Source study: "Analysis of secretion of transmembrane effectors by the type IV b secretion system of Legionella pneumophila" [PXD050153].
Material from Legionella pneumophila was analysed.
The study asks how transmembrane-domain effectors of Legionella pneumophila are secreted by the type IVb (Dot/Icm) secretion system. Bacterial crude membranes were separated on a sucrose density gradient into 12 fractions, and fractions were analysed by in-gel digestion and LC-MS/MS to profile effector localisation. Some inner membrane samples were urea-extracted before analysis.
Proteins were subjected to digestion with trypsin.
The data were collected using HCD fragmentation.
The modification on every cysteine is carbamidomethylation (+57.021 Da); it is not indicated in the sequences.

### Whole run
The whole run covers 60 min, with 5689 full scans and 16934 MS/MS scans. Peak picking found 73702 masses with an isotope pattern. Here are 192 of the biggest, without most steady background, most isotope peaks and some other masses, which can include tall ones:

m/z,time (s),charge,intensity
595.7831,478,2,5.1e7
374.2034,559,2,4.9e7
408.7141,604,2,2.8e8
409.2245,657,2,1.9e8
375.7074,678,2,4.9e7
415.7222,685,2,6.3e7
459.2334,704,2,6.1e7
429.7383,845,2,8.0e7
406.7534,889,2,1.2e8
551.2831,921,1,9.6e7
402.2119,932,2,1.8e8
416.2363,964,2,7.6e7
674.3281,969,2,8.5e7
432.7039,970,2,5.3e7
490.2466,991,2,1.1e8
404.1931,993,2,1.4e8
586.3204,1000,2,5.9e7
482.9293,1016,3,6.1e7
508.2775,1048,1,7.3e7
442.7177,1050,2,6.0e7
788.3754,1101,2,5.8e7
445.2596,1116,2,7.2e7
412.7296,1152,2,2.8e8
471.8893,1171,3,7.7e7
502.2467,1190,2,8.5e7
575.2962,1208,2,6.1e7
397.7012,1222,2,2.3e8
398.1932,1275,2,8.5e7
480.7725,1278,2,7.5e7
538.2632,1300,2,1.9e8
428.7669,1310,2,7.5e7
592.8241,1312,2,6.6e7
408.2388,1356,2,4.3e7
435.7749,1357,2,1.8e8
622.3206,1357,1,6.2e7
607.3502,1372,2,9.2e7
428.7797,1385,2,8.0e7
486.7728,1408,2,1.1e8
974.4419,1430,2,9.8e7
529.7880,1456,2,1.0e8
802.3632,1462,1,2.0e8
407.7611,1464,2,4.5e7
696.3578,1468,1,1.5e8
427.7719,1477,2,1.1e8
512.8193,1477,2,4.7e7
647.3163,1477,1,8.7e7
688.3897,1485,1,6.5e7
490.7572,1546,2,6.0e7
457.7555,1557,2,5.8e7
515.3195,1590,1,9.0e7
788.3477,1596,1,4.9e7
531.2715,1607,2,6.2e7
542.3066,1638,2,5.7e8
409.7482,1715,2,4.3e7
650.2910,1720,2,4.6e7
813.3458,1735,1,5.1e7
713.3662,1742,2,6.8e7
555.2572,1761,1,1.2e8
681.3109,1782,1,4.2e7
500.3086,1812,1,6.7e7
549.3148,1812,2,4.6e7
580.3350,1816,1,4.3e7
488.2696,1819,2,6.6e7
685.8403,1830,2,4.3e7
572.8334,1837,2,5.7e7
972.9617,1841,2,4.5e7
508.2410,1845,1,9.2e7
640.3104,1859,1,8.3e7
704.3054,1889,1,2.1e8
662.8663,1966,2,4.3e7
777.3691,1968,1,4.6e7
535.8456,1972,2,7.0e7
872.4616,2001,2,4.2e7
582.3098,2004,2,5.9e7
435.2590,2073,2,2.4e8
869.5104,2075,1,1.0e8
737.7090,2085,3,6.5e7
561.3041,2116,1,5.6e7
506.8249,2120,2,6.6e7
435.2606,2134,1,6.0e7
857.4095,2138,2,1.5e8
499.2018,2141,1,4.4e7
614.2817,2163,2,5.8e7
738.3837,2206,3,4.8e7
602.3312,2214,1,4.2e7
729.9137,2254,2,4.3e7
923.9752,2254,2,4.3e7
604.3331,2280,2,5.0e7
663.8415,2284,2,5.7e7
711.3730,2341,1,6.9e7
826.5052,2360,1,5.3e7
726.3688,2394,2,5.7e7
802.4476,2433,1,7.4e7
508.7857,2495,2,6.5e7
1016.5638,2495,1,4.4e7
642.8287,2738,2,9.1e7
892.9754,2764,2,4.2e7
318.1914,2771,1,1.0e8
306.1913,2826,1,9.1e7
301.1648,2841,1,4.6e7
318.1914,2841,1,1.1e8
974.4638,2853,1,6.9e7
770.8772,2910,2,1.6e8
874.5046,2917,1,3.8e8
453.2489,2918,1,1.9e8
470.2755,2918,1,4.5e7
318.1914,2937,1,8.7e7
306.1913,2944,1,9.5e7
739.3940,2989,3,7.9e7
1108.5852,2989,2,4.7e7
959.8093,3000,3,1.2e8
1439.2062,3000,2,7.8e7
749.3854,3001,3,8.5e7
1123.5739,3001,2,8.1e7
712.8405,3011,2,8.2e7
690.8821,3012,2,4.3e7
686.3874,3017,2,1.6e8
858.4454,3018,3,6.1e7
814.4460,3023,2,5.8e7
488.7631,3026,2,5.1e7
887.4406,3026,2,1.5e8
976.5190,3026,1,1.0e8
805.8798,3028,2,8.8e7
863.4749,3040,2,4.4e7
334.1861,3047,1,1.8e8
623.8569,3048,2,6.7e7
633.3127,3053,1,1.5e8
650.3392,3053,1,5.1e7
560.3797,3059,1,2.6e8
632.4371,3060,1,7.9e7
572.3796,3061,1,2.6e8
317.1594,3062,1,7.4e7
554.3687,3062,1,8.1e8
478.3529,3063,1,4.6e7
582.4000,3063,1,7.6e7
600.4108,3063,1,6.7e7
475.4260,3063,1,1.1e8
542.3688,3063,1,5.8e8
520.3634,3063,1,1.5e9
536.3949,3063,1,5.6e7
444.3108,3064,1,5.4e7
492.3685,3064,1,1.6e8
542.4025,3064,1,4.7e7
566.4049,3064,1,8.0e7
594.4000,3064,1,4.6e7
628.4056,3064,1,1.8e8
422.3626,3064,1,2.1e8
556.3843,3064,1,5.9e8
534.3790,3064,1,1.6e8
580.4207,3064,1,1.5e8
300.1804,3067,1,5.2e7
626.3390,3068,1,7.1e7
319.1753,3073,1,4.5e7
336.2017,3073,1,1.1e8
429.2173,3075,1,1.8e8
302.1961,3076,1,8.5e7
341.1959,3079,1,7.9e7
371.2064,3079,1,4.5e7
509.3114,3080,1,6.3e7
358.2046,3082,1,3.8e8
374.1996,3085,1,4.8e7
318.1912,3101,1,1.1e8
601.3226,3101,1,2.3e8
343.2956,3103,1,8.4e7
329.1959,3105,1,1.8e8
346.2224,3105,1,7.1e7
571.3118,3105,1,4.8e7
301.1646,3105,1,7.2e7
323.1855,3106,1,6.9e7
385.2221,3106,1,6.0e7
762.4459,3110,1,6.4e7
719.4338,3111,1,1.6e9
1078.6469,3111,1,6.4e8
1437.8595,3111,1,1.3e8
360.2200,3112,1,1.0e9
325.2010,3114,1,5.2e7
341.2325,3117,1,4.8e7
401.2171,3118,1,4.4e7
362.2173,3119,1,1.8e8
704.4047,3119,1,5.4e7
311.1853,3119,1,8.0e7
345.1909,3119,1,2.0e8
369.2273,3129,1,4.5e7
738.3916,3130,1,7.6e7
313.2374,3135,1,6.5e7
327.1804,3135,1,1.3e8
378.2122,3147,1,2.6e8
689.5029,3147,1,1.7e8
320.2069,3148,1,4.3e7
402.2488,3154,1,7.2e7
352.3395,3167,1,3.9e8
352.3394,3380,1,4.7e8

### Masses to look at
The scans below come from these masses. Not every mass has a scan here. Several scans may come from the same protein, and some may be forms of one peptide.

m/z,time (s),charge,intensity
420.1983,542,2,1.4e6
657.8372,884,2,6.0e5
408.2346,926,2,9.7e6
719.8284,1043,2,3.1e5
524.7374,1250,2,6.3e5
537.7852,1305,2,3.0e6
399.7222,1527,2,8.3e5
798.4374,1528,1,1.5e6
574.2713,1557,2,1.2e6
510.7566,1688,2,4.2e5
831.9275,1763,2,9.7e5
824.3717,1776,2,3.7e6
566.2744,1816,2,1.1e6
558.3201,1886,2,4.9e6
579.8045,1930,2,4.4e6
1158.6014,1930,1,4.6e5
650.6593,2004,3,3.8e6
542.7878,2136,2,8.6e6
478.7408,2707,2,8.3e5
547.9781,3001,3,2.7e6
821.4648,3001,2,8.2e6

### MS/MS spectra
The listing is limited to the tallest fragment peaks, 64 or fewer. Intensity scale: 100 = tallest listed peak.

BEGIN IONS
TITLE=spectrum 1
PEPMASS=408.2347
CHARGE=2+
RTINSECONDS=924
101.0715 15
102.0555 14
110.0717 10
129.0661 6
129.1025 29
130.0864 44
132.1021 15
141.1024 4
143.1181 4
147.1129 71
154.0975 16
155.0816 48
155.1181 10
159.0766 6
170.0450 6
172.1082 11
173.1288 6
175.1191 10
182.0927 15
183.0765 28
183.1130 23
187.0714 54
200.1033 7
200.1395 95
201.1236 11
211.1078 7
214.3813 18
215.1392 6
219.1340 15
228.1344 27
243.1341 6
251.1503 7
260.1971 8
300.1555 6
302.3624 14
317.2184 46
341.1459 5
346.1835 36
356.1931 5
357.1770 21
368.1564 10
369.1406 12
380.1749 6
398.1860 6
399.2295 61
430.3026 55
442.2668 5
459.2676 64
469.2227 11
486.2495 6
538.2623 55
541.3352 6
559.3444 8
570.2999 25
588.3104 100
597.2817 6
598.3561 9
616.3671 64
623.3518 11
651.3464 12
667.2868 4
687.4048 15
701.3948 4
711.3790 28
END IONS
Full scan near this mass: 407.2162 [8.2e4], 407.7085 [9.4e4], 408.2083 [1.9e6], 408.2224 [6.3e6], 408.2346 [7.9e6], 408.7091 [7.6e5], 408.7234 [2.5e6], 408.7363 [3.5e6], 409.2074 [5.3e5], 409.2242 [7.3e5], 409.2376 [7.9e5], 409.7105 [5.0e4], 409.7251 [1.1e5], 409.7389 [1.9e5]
Fragment ions: 147.1129 y(1)+ | 260.1971 y(2)+ | 317.2184 y(3)+ | 430.3026 y(4)+ | 559.3444 y(5)+ | 616.3671 y(6)+ | 687.4048 y(7)+ | 200.1033 b(2)+ | 129.1025 y(1)-H2O+ | 130.0864 y(1)-NH3+ | 541.3352 y(5)-H2O+ | 598.3561 y(6)-H2O+ | 182.0927 b(2)-H2O+ | 183.0765 b(2)-NH3+ | 368.1564 b(4)-H2O+ | 369.1406 b(4)-NH3+ | 538.2623 b(6)-H2O+ | 651.3464 b(7)-H2O+ | 101.0715 a(1)+ | 172.1082 a(2)+ | 399.2295 parent-H2O++ | 129.0661 int. AG | 159.0766 int. GE-CO | 187.0714 int. GE | 215.1392 int. EL-CO | 243.1341 int. EL | 300.1555 int. GEL | 102.0555 E immonium
Leading candidate: QAGELGIK (0.99)
Protein: Protein HflC (hflC, A0A2S6FBK2)
Further peaks fit a co-eluting peptide: NLEIGNR, charge 2, m/z 408.22; its peaks: 175.1191 y(1)+ | 228.1344 b(2)+ | 346.1835 y(3)+ | 357.1770 b(3)+ | 459.2676 y(4)+ | 588.3104 y(5)+ | 701.3948 y(6)+

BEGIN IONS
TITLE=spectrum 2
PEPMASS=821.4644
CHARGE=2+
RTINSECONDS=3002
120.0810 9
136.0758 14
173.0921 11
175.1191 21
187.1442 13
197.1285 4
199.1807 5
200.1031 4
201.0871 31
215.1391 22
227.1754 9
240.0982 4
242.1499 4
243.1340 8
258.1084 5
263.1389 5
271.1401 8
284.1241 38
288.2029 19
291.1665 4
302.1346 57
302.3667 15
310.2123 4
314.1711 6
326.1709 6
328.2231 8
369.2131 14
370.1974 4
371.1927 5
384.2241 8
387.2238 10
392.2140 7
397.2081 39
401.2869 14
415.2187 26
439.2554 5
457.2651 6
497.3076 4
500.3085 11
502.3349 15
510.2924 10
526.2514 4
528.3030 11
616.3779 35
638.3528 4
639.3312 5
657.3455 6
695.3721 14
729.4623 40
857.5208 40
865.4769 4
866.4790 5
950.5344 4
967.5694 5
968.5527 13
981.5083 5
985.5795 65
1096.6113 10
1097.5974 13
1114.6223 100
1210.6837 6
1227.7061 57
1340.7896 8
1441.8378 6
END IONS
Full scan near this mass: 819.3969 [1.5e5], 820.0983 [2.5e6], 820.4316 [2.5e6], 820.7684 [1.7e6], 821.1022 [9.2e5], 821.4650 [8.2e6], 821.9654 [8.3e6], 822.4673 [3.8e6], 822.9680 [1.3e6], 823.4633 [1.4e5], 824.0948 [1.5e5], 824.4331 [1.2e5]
Fragment ions: 175.1191 y(1)+ | 288.2029 y(2)+ | 401.2869 y(3)+ | 502.3349 y(4)+ | 616.3779 y(5)+ | 729.4623 y(6)+ | 857.5208 y(7)+ | 985.5795 y(8)+ | 1114.6223 y(9)+ | 1227.7061 y(10)+ | 1340.7896 y(11)+ | 1441.8378 y(12)+ | 201.0871 b(2)+ | 302.1346 b(3)+ | 415.2187 b(4)+ | 528.3030 b(5)+ | 657.3455 b(6)+ | 967.5694 y(8)-H2O+ | 968.5527 y(8)-NH3+ | 1096.6113 y(9)-H2O+ | 1097.5974 y(9)-NH3+ | 1210.6837 y(10)-NH3+ | 284.1241 b(3)-H2O+ | 397.2081 b(4)-H2O+ | 510.2924 b(5)-H2O+ | 639.3312 b(6)-H2O+ | 173.0921 a(2)+ | 387.2238 a(4)+ | 500.3085 a(5)+ | 187.1442 int. TL-CO | 197.1285 int. TL-H2O | 199.1807 int. LL-CO | 215.1391 int. TL | 227.1754 int. LL | 240.0982 int. EQ-H2O | 242.1499 int. QL | 243.1340 int. LE | 258.1084 int. EQ | 310.2123 int. TLL-H2O | 328.2231 int. TLL | 371.1927 int. LEQ | 457.2651 int. ETLL
Leading candidate: AETLLEQQLNTLLR (0.99)
Protein: Protein HflC (hflC, A0A2S6FBK2)

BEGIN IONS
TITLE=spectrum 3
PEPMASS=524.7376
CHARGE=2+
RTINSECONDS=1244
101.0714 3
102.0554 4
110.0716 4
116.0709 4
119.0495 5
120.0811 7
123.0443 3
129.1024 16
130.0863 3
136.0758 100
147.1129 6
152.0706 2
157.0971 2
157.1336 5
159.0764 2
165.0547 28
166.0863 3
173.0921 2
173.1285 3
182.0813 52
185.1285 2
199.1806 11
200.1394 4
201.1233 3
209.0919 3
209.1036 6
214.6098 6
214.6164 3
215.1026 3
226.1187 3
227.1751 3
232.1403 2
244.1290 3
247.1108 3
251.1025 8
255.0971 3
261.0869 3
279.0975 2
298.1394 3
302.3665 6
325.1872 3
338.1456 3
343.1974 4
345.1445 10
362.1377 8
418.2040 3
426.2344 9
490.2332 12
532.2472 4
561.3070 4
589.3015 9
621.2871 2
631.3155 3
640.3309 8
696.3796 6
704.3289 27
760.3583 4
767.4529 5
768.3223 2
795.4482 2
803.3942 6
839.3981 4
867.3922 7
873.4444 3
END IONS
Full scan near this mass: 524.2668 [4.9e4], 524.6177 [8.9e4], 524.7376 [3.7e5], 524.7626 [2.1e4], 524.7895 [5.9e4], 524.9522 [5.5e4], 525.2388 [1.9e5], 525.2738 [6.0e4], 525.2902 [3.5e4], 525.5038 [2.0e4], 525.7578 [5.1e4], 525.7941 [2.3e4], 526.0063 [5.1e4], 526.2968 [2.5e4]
Fragment ions: 182.0813 y(1)+ | 345.1445 y(2)+ | 244.1290 b(2)+ | 343.1974 b(3)+ | 490.2332 b(4)+ | 589.3015 b(5)+ | 704.3289 b(6)+ | 867.3922 b(7)+ | 226.1187 b(2)-H2O+ | 325.1872 b(3)-H2O+ | 426.2344 b(4)-CH4SO+ | 640.3309 b(6)-CH4SO+ | 803.3942 b(7)-CH4SO+ | 561.3070 a(5)+ | 839.3981 a(7)+ | 215.1026 int. DV | 247.1108 int. VM[+15.9949] | 251.1025 int. DY-CO | 279.0975 int. DY | 362.1377 int. DVM[+15.9949] | 136.0758 Y immonium
Leading candidate: KDVM[+15.9949]VDYY (0.99)
Protein: Protein HflC (hflC, A0A2S6FBK2)

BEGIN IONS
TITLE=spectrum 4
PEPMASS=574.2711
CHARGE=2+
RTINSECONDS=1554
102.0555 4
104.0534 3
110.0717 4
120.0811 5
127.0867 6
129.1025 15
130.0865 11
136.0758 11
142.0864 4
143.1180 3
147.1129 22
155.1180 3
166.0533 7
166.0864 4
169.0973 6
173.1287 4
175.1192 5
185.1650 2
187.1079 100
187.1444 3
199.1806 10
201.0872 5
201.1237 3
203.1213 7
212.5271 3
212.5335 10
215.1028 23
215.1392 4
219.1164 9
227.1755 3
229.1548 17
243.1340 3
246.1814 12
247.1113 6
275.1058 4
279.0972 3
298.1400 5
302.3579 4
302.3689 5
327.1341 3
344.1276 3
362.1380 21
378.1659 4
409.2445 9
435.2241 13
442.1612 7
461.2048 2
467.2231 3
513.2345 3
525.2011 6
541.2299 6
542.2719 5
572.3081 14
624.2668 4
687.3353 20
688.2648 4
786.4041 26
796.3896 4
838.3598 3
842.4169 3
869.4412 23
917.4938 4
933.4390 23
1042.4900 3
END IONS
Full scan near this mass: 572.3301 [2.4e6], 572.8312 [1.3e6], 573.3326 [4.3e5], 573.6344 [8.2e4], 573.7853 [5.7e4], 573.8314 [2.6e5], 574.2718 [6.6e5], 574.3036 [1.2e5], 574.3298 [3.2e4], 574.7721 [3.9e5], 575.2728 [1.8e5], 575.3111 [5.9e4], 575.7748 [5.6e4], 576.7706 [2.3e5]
Fragment ions: 147.1129 y(1)+ | 246.1814 y(2)+ | 409.2445 y(3)+ | 572.3081 y(4)+ | 687.3353 y(5)+ | 786.4041 y(6)+ | 933.4390 y(7)+ | 467.2231 y(7)++ | 215.1028 b(2)+ | 362.1380 b(3)+ | 461.2048 b(4)+ | 129.1025 y(1)-H2O+ | 130.0865 y(1)-NH3+ | 229.1548 y(2)-NH3+ | 869.4412 y(7)-CH4SO+ | 435.2241 y(7)-CH4SO++ | 298.1400 b(3)-CH4SO+ | 344.1276 b(3)-H2O+ | 838.3598 b(7)-CH4SO+ | 187.1079 a(2)+ | 542.2719 parent-CH4SO++ | 219.1164 int. VM[+15.9949]-CO | 247.1113 int. VM[+15.9949] | 279.0972 int. DY | 327.1341 int. YY | 378.1659 int. VDY | 442.1612 int. DYY | 525.2011 int. M[+15.9949]VDY | 541.2299 int. VDYY | 104.0534 M immonium | 136.0758 Y immonium
Leading candidate: DVM[+15.9949]VDYYVK (0.99)
Protein: Protein HflC (hflC, A0A2S6FBK2)

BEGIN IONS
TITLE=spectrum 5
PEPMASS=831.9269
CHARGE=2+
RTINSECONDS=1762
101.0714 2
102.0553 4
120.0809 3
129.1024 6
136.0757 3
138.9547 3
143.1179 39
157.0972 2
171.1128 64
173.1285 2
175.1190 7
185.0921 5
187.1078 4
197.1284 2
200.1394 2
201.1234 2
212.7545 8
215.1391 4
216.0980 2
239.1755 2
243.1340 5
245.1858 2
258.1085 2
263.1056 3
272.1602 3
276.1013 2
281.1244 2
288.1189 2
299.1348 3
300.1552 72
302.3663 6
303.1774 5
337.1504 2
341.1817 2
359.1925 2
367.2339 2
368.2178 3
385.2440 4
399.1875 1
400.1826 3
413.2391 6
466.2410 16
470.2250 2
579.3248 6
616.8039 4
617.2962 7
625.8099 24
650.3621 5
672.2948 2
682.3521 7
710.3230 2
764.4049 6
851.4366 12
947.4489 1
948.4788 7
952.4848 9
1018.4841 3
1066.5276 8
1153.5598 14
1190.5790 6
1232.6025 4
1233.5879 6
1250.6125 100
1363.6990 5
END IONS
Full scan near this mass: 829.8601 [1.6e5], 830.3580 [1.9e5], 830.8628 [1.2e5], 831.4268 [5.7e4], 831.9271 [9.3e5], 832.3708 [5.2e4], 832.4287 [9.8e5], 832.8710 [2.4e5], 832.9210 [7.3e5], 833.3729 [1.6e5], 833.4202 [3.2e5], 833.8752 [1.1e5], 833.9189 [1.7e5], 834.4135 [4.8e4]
Fragment ions: 175.1190 y(1)+ | 303.1774 y(2)+ | 466.2410 y(3)+ | 579.3248 y(4)+ | 650.3621 y(5)+ | 764.4049 y(6)+ | 851.4366 y(7)+ | 952.4848 y(8)+ | 1066.5276 y(9)+ | 1153.5598 y(10)+ | 1250.6125 y(11)+ | 625.8099 y(11)++ | 1363.6990 y(12)+ | 682.3521 y(12)++ | 171.1128 b(2)+ | 300.1552 b(3)+ | 413.2391 b(4)+ | 1232.6025 y(11)-H2O+ | 1233.5879 y(11)-NH3+ | 616.8039 y(11)-H2O++ | 617.2962 y(11)-NH3++ | 143.1179 a(2)+ | 272.1602 a(3)+ | 385.2440 a(4)+ | 157.0972 int. PS-CO | 185.0921 int. PS | 215.1391 int. IE-CO | 216.0980 int. NT | 243.1340 int. IE | 281.1244 int. PSN-H2O | 299.1348 int. PSN | 400.1826 int. PSNT | 101.0714 Q immonium | 102.0553 E immonium | 136.0757 Y immonium
Leading candidate: GIELPSNTSNAIYQR (0.99)
Protein: Protein HflC (hflC, A0A2S6FBK2)

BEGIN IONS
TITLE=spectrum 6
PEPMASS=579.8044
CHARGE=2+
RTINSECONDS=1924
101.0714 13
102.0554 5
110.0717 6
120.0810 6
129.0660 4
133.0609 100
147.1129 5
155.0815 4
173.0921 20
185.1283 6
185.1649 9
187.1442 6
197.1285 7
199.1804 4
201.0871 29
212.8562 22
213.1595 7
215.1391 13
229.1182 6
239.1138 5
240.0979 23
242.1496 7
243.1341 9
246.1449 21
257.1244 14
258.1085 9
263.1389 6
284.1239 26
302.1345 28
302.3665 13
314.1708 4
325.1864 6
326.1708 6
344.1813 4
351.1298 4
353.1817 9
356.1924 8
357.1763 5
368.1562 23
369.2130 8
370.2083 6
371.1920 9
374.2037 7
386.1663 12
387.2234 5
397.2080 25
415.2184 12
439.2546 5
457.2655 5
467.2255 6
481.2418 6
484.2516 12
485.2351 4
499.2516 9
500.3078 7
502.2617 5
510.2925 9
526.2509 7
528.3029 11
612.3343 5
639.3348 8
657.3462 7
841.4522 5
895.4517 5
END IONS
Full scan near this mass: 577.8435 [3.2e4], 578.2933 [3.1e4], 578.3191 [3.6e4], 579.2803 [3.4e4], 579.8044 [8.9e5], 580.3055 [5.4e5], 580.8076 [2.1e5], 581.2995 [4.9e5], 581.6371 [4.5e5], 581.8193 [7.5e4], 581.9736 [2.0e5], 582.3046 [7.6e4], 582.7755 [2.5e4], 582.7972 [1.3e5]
Relative to scan 2, this peptide measures about 483.32 Da lighter. The peaks in common include that scan's b(2)+, b(3)+, b(4)+, b(5)+ and b(6)+. Shifted by that mass: that scan's y(5)+ to 133.0609 (y(1)+ here), y(6)+ to 246.1449 (y(2)+ here), y(7)+ to 374.2037 (y(3)+ here), y(8)+ to 502.2617 (y(4)+ here).
Fragment ions: 133.0609 y(1)+ | 246.1449 y(2)+ | 374.2037 y(3)+ | 502.2617 y(4)+ | 201.0871 b(2)+ | 302.1345 b(3)+ | 415.2184 b(4)+ | 528.3029 b(5)+ | 657.3462 b(6)+ | 229.1182 y(2)-NH3+ | 356.1924 y(3)-H2O+ | 357.1763 y(3)-NH3+ | 484.2516 y(4)-H2O+ | 485.2351 y(4)-NH3+ | 284.1239 b(3)-H2O+ | 397.2080 b(4)-H2O+ | 510.2925 b(5)-H2O+ | 639.3348 b(6)-H2O+ | 895.4517 b(8)-H2O+ | 173.0921 a(2)+ | 387.2234 a(4)+ | 500.3078 a(5)+ | 187.1442 int. TL-CO | 197.1285 int. TL-H2O | 215.1391 int. TL | 240.0979 int. EQ-H2O | 242.1496 int. QL | 243.1341 int. LE | 257.1244 int. QQ | 258.1085 int. EQ | 326.1708 int. ETL-H2O | 344.1813 int. ETL | 353.1817 int. LEQ-H2O | 368.1562 int. EQQ-H2O | 370.2083 int. QQL | 371.1920 int. LEQ | 386.1663 int. EQQ | 457.2655 int. ETLL | 499.2516 int. LEQQ | 101.0714 Q immonium | 102.0554 E immonium
Leading candidate: AETLLEQQLN (0.99)
Protein: Protein HflC (hflC, A0A2S6FBK2)

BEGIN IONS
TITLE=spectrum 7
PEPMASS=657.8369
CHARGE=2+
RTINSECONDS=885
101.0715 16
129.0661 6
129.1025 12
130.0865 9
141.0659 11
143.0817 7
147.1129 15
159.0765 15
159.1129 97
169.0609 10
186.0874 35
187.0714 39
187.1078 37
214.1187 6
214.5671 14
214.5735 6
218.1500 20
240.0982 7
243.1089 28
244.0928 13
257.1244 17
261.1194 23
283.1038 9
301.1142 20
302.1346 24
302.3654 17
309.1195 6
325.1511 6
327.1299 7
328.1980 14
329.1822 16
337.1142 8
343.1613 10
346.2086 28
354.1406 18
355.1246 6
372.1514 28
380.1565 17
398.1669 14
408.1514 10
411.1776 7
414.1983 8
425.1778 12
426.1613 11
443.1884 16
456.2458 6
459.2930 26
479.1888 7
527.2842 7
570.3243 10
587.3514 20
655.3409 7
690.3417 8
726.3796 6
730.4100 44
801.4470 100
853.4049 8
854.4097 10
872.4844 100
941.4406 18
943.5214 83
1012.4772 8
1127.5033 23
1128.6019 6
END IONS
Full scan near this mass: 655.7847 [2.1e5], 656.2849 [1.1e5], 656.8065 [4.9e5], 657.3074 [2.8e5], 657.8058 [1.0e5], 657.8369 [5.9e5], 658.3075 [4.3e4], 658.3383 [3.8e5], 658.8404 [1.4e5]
Fragment ions: 147.1129 y(1)+ | 218.1500 y(2)+ | 346.2086 y(3)+ | 459.2930 y(4)+ | 587.3514 y(5)+ | 730.4100 y(6)+ | 801.4470 y(7)+ | 872.4844 y(8)+ | 943.5214 y(9)+ | 1128.6019 y(11)+ | 187.0714 b(2)+ | 244.0928 b(3)+ | 372.1514 b(4)+ | 443.1884 b(5)+ | 129.1025 y(1)-H2O+ | 130.0865 y(1)-NH3+ | 328.1980 y(3)-H2O+ | 329.1822 y(3)-NH3+ | 570.3243 y(5)-NH3+ | 527.2842 y(10)-H2O++ | 169.0609 b(2)-H2O+ | 354.1406 b(4)-H2O+ | 355.1246 b(4)-NH3+ | 425.1778 b(5)-H2O+ | 426.1613 b(5)-NH3+ | 159.0765 a(2)+ | 143.0817 int. AA | 186.0874 int. GQ | 214.1187 int. AAA | 257.1244 int. GQA | 301.1142 int. DGQ | 325.1511 int. AE[+14.0157]Q-H2O | 343.1613 int. AE[+14.0157]Q | 414.1983 int. AAE[+14.0157]Q | 456.2458 int. AE[+14.0157]QI | 101.0715 Q immonium
Leading candidate: ADGQAAAE[+14.0157]QIQAK (0.90)
Protein: Protein HflC (hflC, A0A2S6FBK2)

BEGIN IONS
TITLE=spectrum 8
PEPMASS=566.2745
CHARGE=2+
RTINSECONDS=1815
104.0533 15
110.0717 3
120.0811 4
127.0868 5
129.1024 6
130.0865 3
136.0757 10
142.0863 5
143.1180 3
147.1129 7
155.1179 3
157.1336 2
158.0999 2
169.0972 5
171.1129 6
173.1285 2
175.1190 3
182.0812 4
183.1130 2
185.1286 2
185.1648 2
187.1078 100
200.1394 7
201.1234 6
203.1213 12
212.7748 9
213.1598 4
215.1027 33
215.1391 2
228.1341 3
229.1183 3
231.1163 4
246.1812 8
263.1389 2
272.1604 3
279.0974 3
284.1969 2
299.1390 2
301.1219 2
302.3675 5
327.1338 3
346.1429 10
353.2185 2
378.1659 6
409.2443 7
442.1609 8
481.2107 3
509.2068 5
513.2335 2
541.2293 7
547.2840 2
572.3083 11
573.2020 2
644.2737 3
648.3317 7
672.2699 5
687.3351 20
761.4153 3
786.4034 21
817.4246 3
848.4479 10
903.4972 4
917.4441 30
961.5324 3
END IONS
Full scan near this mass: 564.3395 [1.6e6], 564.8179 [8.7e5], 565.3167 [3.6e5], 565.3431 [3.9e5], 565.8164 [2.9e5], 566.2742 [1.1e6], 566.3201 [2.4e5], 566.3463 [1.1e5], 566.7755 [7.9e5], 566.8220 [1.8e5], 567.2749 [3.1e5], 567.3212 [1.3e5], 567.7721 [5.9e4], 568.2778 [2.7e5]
Relative to scan 4, the neutral mass is about 15.99 Da lighter. Recurring here: scan 4's b(2)+, y(1)+, y(2)+, y(3)+, y(4)+, y(5)+ and y(6)+. Moved by the same mass: that scan's b(3)+ to 346.1429, y(7)+ to 917.4441.
Fragment ions: 147.1129 y(1)+ | 246.1812 y(2)+ | 409.2443 y(3)+ | 572.3083 y(4)+ | 687.3351 y(5)+ | 786.4034 y(6)+ | 917.4441 y(7)+ | 215.1027 b(2)+ | 346.1429 b(3)+ | 129.1024 y(1)-H2O+ | 130.0865 y(1)-NH3+ | 187.1078 a(2)+ | 203.1213 int. VM-CO | 231.1163 int. VM | 263.1389 int. YV | 279.0974 int. DY | 299.1390 int. YY-CO | 327.1338 int. YY | 378.1659 int. VDY | 442.1609 int. DYY | 509.2068 int. MVDY | 541.2293 int. VDYY | 104.0533 M immonium | 136.0757 Y immonium
Leading candidate: DVMVDYYVK (0.99)
Protein: Protein HflC (hflC, A0A2S6FBK2)

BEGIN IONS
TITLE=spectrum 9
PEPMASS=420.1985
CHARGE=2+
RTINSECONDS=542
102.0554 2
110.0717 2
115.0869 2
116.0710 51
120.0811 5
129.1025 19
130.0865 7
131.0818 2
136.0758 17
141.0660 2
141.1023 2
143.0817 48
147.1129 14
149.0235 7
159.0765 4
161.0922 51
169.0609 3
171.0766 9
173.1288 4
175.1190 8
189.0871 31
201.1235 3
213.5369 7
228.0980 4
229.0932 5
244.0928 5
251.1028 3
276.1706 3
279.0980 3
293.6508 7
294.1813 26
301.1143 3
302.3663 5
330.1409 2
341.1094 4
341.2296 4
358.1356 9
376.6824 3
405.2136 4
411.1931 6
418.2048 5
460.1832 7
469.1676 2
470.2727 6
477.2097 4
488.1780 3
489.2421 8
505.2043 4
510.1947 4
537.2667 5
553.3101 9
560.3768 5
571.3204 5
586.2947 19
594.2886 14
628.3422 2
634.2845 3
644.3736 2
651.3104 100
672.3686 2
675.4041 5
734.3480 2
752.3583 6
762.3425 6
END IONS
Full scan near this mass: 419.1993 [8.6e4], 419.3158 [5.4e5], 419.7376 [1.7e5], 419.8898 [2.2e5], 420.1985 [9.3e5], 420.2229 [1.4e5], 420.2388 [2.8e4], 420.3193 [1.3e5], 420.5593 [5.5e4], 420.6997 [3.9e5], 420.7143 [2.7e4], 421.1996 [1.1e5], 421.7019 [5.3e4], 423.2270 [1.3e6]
Fragment ions: 147.1129 y(1)+ | 294.1813 y(2)+ | 537.2667 y(4)+ | 594.2886 y(5)+ | 651.3104 y(6)+ | 752.3583 y(7)+ | 376.6824 y(7)++ | 189.0871 b(2)+ | 129.1025 y(1)-H2O+ | 130.0865 y(1)-NH3+ | 276.1706 y(2)-H2O+ | 405.2136 y(3)-H2O+ | 634.2845 y(6)-NH3+ | 734.3480 y(7)-H2O+ | 171.0766 b(2)-H2O+ | 228.0980 b(3)-H2O+ | 161.0922 a(2)+ | 411.1931 parent-H2O++ | 131.0818 int. TG-CO | 141.0660 int. TG-H2O | 159.0765 int. TG | 229.0932 int. GGN | 244.0928 int. NE | 301.1143 int. GNE | 330.1409 int. TGGN | 358.1356 int. GGNE | 102.0554 E immonium | 120.0811 F immonium
Leading candidate: STGGNEFK (0.99)
Protein: Protein HflC (hflC, A0A2S6FBK2)

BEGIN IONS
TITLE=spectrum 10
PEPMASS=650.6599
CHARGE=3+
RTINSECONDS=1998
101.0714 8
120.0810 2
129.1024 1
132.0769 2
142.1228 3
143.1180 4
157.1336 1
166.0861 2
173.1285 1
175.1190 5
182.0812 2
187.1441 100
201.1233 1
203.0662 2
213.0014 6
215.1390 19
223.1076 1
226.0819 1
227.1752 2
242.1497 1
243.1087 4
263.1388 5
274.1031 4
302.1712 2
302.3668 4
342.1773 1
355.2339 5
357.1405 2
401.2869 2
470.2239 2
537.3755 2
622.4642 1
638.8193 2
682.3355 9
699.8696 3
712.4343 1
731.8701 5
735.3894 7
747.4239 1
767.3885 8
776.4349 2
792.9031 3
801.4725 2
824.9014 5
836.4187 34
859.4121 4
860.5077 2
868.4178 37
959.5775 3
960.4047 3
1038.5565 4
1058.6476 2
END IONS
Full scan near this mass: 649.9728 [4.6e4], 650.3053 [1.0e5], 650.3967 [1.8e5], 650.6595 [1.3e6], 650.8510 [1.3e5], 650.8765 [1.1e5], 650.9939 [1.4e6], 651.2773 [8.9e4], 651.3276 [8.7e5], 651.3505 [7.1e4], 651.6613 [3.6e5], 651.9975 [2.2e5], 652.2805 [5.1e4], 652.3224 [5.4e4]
Fragment ions: 175.1190 y(1)+ | 401.2869 y(3)+ | 776.4349 y(6)+ | 638.8193 y(11)++ | 682.3355 y(12)++ | 731.8701 y(13)++ | 767.3885 y(14)++ | 824.9014 y(15)++ | 868.4178 y(16)++ | 215.1390 b(2)+ | 302.1712 b(3)+ | 712.4343 y(6)-CH4SO+ | 699.8696 y(13)-CH4SO++ | 735.3894 y(14)-CH4SO++ | 792.9031 y(15)-CH4SO++ | 836.4187 y(16)-CH4SO++ | 859.4121 y(16)-H2O++ | 470.2239 b(5)-H2O+ | 187.1441 a(2)+ | 173.1285 int. IS-CO | 201.1233 int. IS | 203.0662 int. SD | 227.1752 int. IL | 274.1031 int. SDA
Leading candidate: TISDAVSGGRDDVM[+15.9949]EILR (0.99)
Protein: Protein HflC (hflC, A0A2S6FBK2)

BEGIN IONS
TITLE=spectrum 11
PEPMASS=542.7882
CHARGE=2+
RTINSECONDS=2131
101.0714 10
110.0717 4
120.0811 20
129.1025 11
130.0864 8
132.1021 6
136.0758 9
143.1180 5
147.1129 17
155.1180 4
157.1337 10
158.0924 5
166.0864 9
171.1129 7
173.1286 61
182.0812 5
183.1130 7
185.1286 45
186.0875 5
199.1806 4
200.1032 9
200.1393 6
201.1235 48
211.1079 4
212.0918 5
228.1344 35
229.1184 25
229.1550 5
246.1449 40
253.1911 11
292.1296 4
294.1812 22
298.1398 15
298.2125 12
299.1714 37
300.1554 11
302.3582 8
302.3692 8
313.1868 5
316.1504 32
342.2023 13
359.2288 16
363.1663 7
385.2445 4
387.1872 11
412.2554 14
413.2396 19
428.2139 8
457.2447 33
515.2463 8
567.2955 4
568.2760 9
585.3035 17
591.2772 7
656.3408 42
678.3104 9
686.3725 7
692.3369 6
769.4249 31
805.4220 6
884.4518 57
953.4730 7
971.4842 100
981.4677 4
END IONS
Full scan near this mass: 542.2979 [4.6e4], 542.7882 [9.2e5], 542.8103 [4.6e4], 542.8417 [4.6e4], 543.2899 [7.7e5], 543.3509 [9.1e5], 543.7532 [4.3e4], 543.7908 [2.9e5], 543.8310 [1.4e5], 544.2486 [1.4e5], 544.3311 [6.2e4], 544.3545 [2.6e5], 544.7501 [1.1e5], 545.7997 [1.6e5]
Fragment ions: 147.1129 y(1)+ | 294.1812 y(2)+ | 457.2447 y(3)+ | 585.3035 y(4)+ | 656.3408 y(5)+ | 769.4249 y(6)+ | 884.4518 y(7)+ | 971.4842 y(8)+ | 201.1235 b(2)+ | 316.1504 b(3)+ | 129.1025 y(1)-H2O+ | 130.0864 y(1)-NH3+ | 567.2955 y(4)-H2O+ | 568.2760 y(4)-NH3+ | 953.4730 y(8)-H2O+ | 183.1130 b(2)-H2O+ | 298.1398 b(3)-H2O+ | 173.1286 a(2)+ | 157.1337 int. LA-CO | 185.1286 int. LA | 200.1032 int. AQ | 229.1184 int. DL | 292.1296 int. QY | 300.1554 int. DLA | 313.1868 int. LAQ | 363.1663 int. AQY | 387.1872 int. SDLA | 428.2139 int. DLAQ | 101.0714 Q immonium | 120.0811 F immonium | 136.0758 Y immonium
Leading candidate: ISDLAQYFK (0.99)
Protein: Protein HflC (hflC, A0A2S6FBK2)

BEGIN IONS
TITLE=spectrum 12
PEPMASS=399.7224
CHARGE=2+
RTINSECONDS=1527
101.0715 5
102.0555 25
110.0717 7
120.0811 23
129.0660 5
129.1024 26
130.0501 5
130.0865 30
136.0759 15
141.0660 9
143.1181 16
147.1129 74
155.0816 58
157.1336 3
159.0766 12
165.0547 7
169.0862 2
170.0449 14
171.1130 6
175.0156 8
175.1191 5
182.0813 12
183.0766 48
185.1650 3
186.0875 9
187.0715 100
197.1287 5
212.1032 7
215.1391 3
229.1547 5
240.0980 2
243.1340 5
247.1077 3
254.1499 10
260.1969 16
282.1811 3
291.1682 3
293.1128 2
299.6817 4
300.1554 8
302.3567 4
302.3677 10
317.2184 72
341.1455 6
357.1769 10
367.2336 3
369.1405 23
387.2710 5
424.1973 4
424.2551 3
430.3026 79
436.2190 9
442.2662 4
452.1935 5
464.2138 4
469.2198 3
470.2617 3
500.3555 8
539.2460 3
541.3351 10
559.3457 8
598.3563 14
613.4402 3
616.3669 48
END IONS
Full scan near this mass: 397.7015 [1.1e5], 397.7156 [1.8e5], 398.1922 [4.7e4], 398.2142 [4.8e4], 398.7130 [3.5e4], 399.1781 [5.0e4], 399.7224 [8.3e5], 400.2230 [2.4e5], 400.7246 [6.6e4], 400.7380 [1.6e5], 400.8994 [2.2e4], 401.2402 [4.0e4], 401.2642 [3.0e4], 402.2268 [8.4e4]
Relative to scan 1, the neutral mass is about 17.02 Da lighter. Recurring here: scan 1's y(1)+, y(2)+, y(3)+, y(4)+, y(5)+ and y(6)+. Moved by the same mass: scan 1's b(2)+ to 183.0766.
Fragment ions: 147.1129 y(1)+ | 260.1969 y(2)+ | 317.2184 y(3)+ | 430.3026 y(4)+ | 559.3457 y(5)+ | 616.3669 y(6)+ | 183.0766 b(2)+ | 240.0980 b(3)+ | 369.1405 b(4)+ | 539.2460 b(6)+ | 129.1024 y(1)-H2O+ | 130.0865 y(1)-NH3+ | 541.3351 y(5)-H2O+ | 598.3563 y(6)-H2O+ | 299.6817 y(6)-H2O++ | 464.2138 b(5)-H2O+ | 155.0816 a(2)+ | 212.1032 a(3)+ | 341.1455 a(4)+ | 129.0660 int. AG | 143.1181 int. LG-CO | 159.0766 int. GE-CO | 171.1130 int. LG | 187.0715 int. GE | 215.1391 int. EL-CO | 243.1340 int. EL | 300.1554 int. GEL | 357.1769 int. GELG | 101.0715 Q immonium | 102.0555 E immonium
Leading candidate: [-17.0265]-QAGELGIK (0.99)
Protein: Protein HflC (hflC, A0A2S6FBK2)

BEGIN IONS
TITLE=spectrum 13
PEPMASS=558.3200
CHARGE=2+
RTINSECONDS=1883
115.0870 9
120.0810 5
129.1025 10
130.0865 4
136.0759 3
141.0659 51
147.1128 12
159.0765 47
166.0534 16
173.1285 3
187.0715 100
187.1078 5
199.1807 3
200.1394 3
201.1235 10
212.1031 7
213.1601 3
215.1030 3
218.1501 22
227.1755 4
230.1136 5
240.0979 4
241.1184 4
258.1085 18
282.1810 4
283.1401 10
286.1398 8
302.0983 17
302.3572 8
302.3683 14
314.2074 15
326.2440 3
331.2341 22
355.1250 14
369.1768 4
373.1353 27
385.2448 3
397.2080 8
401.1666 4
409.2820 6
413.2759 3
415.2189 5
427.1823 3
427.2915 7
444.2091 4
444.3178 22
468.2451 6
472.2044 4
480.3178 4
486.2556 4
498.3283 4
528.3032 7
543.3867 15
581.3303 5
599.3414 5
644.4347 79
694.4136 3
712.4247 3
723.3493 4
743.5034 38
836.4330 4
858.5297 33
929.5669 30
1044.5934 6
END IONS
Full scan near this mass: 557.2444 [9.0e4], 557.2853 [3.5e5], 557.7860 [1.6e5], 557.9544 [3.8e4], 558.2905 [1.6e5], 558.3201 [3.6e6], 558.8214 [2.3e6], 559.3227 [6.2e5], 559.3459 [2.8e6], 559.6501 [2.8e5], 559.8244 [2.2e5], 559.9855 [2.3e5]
Fragment ions: 147.1128 y(1)+ | 218.1501 y(2)+ | 331.2341 y(3)+ | 444.3178 y(4)+ | 543.3867 y(5)+ | 644.4347 y(6)+ | 743.5034 y(7)+ | 858.5297 y(8)+ | 929.5669 y(9)+ | 1044.5934 y(10)+ | 187.0715 b(2)+ | 258.1085 b(3)+ | 373.1353 b(4)+ | 472.2044 b(5)+ | 129.1025 y(1)-H2O+ | 130.0865 y(1)-NH3+ | 200.1394 y(2)-H2O+ | 201.1235 y(2)-NH3+ | 314.2074 y(3)-NH3+ | 427.2915 y(4)-NH3+ | 240.0979 b(3)-H2O+ | 355.1250 b(4)-H2O+ | 159.0765 a(2)+ | 230.1136 a(3)+ | 444.2091 a(5)+ | 187.1078 int. DV-CO | 199.1807 int. LL-CO | 213.1601 int. VL | 215.1030 int. DV | 227.1755 int. LL | 286.1398 int. ADV | 302.0983 int. DAD | 326.2440 int. VLL | 401.1666 int. DADV | 413.2759 int. VTVL | 415.2189 int. DVTV
Leading candidate: ADADVTVLLAK (0.99)
Protein: Protein HflC (hflC, A0A2S6FBK2)

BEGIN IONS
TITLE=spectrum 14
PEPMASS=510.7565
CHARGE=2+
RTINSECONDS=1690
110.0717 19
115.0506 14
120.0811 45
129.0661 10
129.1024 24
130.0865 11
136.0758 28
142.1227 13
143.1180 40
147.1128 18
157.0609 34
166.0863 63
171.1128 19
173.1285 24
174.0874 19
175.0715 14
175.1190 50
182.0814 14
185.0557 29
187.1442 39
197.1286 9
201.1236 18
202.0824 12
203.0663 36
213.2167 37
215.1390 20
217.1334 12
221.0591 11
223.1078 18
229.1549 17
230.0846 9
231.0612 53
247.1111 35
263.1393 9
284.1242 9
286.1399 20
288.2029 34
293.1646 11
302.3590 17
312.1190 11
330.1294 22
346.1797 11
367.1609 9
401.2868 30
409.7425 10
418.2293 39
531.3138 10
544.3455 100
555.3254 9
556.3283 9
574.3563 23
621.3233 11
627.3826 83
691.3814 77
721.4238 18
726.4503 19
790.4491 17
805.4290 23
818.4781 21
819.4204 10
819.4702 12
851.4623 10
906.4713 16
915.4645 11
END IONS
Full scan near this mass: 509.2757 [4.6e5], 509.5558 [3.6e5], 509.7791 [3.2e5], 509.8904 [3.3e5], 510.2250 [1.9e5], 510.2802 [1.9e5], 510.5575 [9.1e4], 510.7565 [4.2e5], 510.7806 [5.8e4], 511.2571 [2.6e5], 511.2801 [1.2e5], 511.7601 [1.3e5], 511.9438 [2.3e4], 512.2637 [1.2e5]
Fragment ions: 175.1190 y(1)+ | 288.2029 y(2)+ | 401.2868 y(3)+ | 544.3455 y(4)+ | 691.3814 y(5)+ | 790.4491 y(6)+ | 231.0612 b(2)+ | 330.1294 b(3)+ | 627.3826 y(5)-CH4SO+ | 726.4503 y(6)-CH4SO+ | 312.1190 b(3)-H2O+ | 203.0663 a(2)+
Leading candidate: DDVM[+15.9949]E[+14.0157]ILR (0.90)
Protein: Protein HflC (hflC, A0A2S6FBK2)

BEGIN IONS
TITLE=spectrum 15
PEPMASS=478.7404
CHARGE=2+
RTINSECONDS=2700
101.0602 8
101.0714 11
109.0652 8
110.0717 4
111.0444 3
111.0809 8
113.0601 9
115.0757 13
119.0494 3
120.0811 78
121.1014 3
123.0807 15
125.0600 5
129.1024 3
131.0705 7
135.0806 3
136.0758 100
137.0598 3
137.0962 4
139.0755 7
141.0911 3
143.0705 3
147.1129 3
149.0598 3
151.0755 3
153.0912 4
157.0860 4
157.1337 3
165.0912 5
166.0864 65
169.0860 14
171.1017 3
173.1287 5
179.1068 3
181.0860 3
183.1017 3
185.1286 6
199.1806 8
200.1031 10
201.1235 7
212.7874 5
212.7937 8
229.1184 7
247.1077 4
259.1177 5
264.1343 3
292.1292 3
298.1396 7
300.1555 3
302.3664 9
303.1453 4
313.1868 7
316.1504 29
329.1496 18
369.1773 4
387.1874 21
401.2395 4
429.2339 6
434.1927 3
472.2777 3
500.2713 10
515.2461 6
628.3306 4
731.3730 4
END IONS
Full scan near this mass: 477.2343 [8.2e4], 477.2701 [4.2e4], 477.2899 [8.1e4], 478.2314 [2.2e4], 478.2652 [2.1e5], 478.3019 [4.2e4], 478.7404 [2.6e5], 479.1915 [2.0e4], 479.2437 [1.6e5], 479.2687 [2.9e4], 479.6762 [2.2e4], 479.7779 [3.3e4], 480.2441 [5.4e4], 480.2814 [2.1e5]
Relative to scan 11, this peptide measures about 128.10 Da lighter. Shared peaks include scan 11's b(2)+ and b(3)+. Moved by the same mass: scan 11's y(2)+ to 166.0864 (y(1)+ here), y(3)+ to 329.1496 (y(2)+ here).
Fragment ions: 166.0864 y(1)+ | 329.1496 y(2)+ | 201.1235 b(2)+ | 316.1504 b(3)+ | 429.2339 b(4)+ | 500.2713 b(5)+ | 628.3306 b(6)+ | 298.1396 b(3)-H2O+ | 173.1287 a(2)+ | 401.2395 a(4)+ | 472.2777 a(5)+ | 157.1337 int. LA-CO | 185.1286 int. LA | 200.1031 int. AQ | 229.1184 int. DL | 264.1343 int. QY-CO | 292.1292 int. QY | 300.1555 int. DLA | 313.1868 int. LAQ | 387.1874 int. SDLA | 101.0714 Q immonium | 120.0811 F immonium | 136.0758 Y immonium
Leading candidate: ISDLAQYF (0.98)
Protein: Protein HflC (hflC, A0A2S6FBK2)

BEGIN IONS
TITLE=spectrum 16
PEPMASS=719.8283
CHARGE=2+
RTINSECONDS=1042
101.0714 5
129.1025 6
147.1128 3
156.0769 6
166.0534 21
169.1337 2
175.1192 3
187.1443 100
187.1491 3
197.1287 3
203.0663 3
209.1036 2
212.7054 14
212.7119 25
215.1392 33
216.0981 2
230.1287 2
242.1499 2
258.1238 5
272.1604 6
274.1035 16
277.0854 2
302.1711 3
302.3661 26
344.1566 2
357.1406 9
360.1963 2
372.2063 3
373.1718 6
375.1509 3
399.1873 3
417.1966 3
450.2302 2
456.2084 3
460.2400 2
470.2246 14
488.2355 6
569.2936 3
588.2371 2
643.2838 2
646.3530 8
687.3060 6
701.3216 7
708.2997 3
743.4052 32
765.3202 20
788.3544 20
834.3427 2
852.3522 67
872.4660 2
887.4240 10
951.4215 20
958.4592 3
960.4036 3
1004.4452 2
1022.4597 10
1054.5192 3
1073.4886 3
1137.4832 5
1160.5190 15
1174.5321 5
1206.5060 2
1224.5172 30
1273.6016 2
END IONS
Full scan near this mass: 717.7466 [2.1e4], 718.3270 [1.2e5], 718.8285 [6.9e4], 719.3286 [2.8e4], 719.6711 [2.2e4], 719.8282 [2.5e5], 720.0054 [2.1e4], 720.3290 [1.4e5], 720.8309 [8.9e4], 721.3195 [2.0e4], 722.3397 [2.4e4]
Fragment ions: 166.0534 y(1)+ | 708.2997 y(6)+ | 765.3202 y(7)+ | 852.3522 y(8)+ | 951.4215 y(9)+ | 1022.4597 y(10)+ | 1137.4832 y(11)+ | 1224.5172 y(12)+ | 215.1392 b(2)+ | 302.1711 b(3)+ | 417.1966 b(4)+ | 488.2355 b(5)+ | 1174.5321 b(12)+ | 1273.6016 b(13)+ | 701.3216 y(7)-CH4SO+ | 788.3544 y(8)-CH4SO+ | 834.3427 y(8)-H2O+ | 887.4240 y(9)-CH4SO+ | 958.4592 y(10)-CH4SO+ | 1004.4452 y(10)-H2O+ | 1073.4886 y(11)-CH4SO+ | 1160.5190 y(12)-CH4SO+ | 1206.5060 y(12)-H2O+ | 197.1287 b(2)-H2O+ | 399.1873 b(4)-H2O+ | 470.2246 b(5)-H2O+ | 569.2936 b(6)-H2O+ | 187.1443 a(2)+ | 460.2400 a(5)+ | 203.0663 int. SD | 274.1035 int. SDA | 373.1718 int. SDAV
Leading candidate: TISDAVSGGRDDVM[+15.9949] (0.99)
Protein: Protein HflC (hflC, A0A2S6FBK2)

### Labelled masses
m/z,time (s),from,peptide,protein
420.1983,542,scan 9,STGGNEFK,hflC
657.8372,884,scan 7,ADGQAAAE[+14.0157]QIQAK,hflC
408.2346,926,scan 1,QAGELGIK,hflC
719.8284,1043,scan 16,TISDAVSGGRDDVM[+15.9949],hflC
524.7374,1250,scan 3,KDVM[+15.9949]VDYY,hflC
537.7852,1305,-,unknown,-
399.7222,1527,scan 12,[-17.0265]-QAGELGIK,hflC
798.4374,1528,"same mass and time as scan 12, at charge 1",[-17.0265]-QAGELGIK,hflC
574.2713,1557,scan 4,DVM[+15.9949]VDYYVK,hflC
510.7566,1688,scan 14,DDVM[+15.9949]E[+14.0157]ILR,hflC
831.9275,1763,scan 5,GIELPSNTSNAIYQR,hflC
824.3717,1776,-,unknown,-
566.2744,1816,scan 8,DVMVDYYVK,hflC
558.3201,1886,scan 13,ADADVTVLLAK,hflC
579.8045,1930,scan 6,AETLLEQQLN,hflC
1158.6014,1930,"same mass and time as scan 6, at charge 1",AETLLEQQLN,hflC
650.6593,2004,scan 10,TISDAVSGGRDDVM[+15.9949]EILR,hflC
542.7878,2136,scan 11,ISDLAQYFK,hflC
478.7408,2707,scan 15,ISDLAQYF,hflC
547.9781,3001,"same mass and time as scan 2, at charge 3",AETLLEQQLNTLLR,hflC
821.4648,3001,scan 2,AETLLEQQLNTLLR,hflC

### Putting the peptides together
- Scans 1, 2, 3, 4, 5, 6, 7, 8, 9, 10, 11, 12, 13, 14, 15 and 16: 14 peptides of Protein HflC (hflC, A0A2S6FBK2). These scans cover residues 91-100, 103-133, 140-157, 163-170, 178-192 and 206-229 of its 306 residues.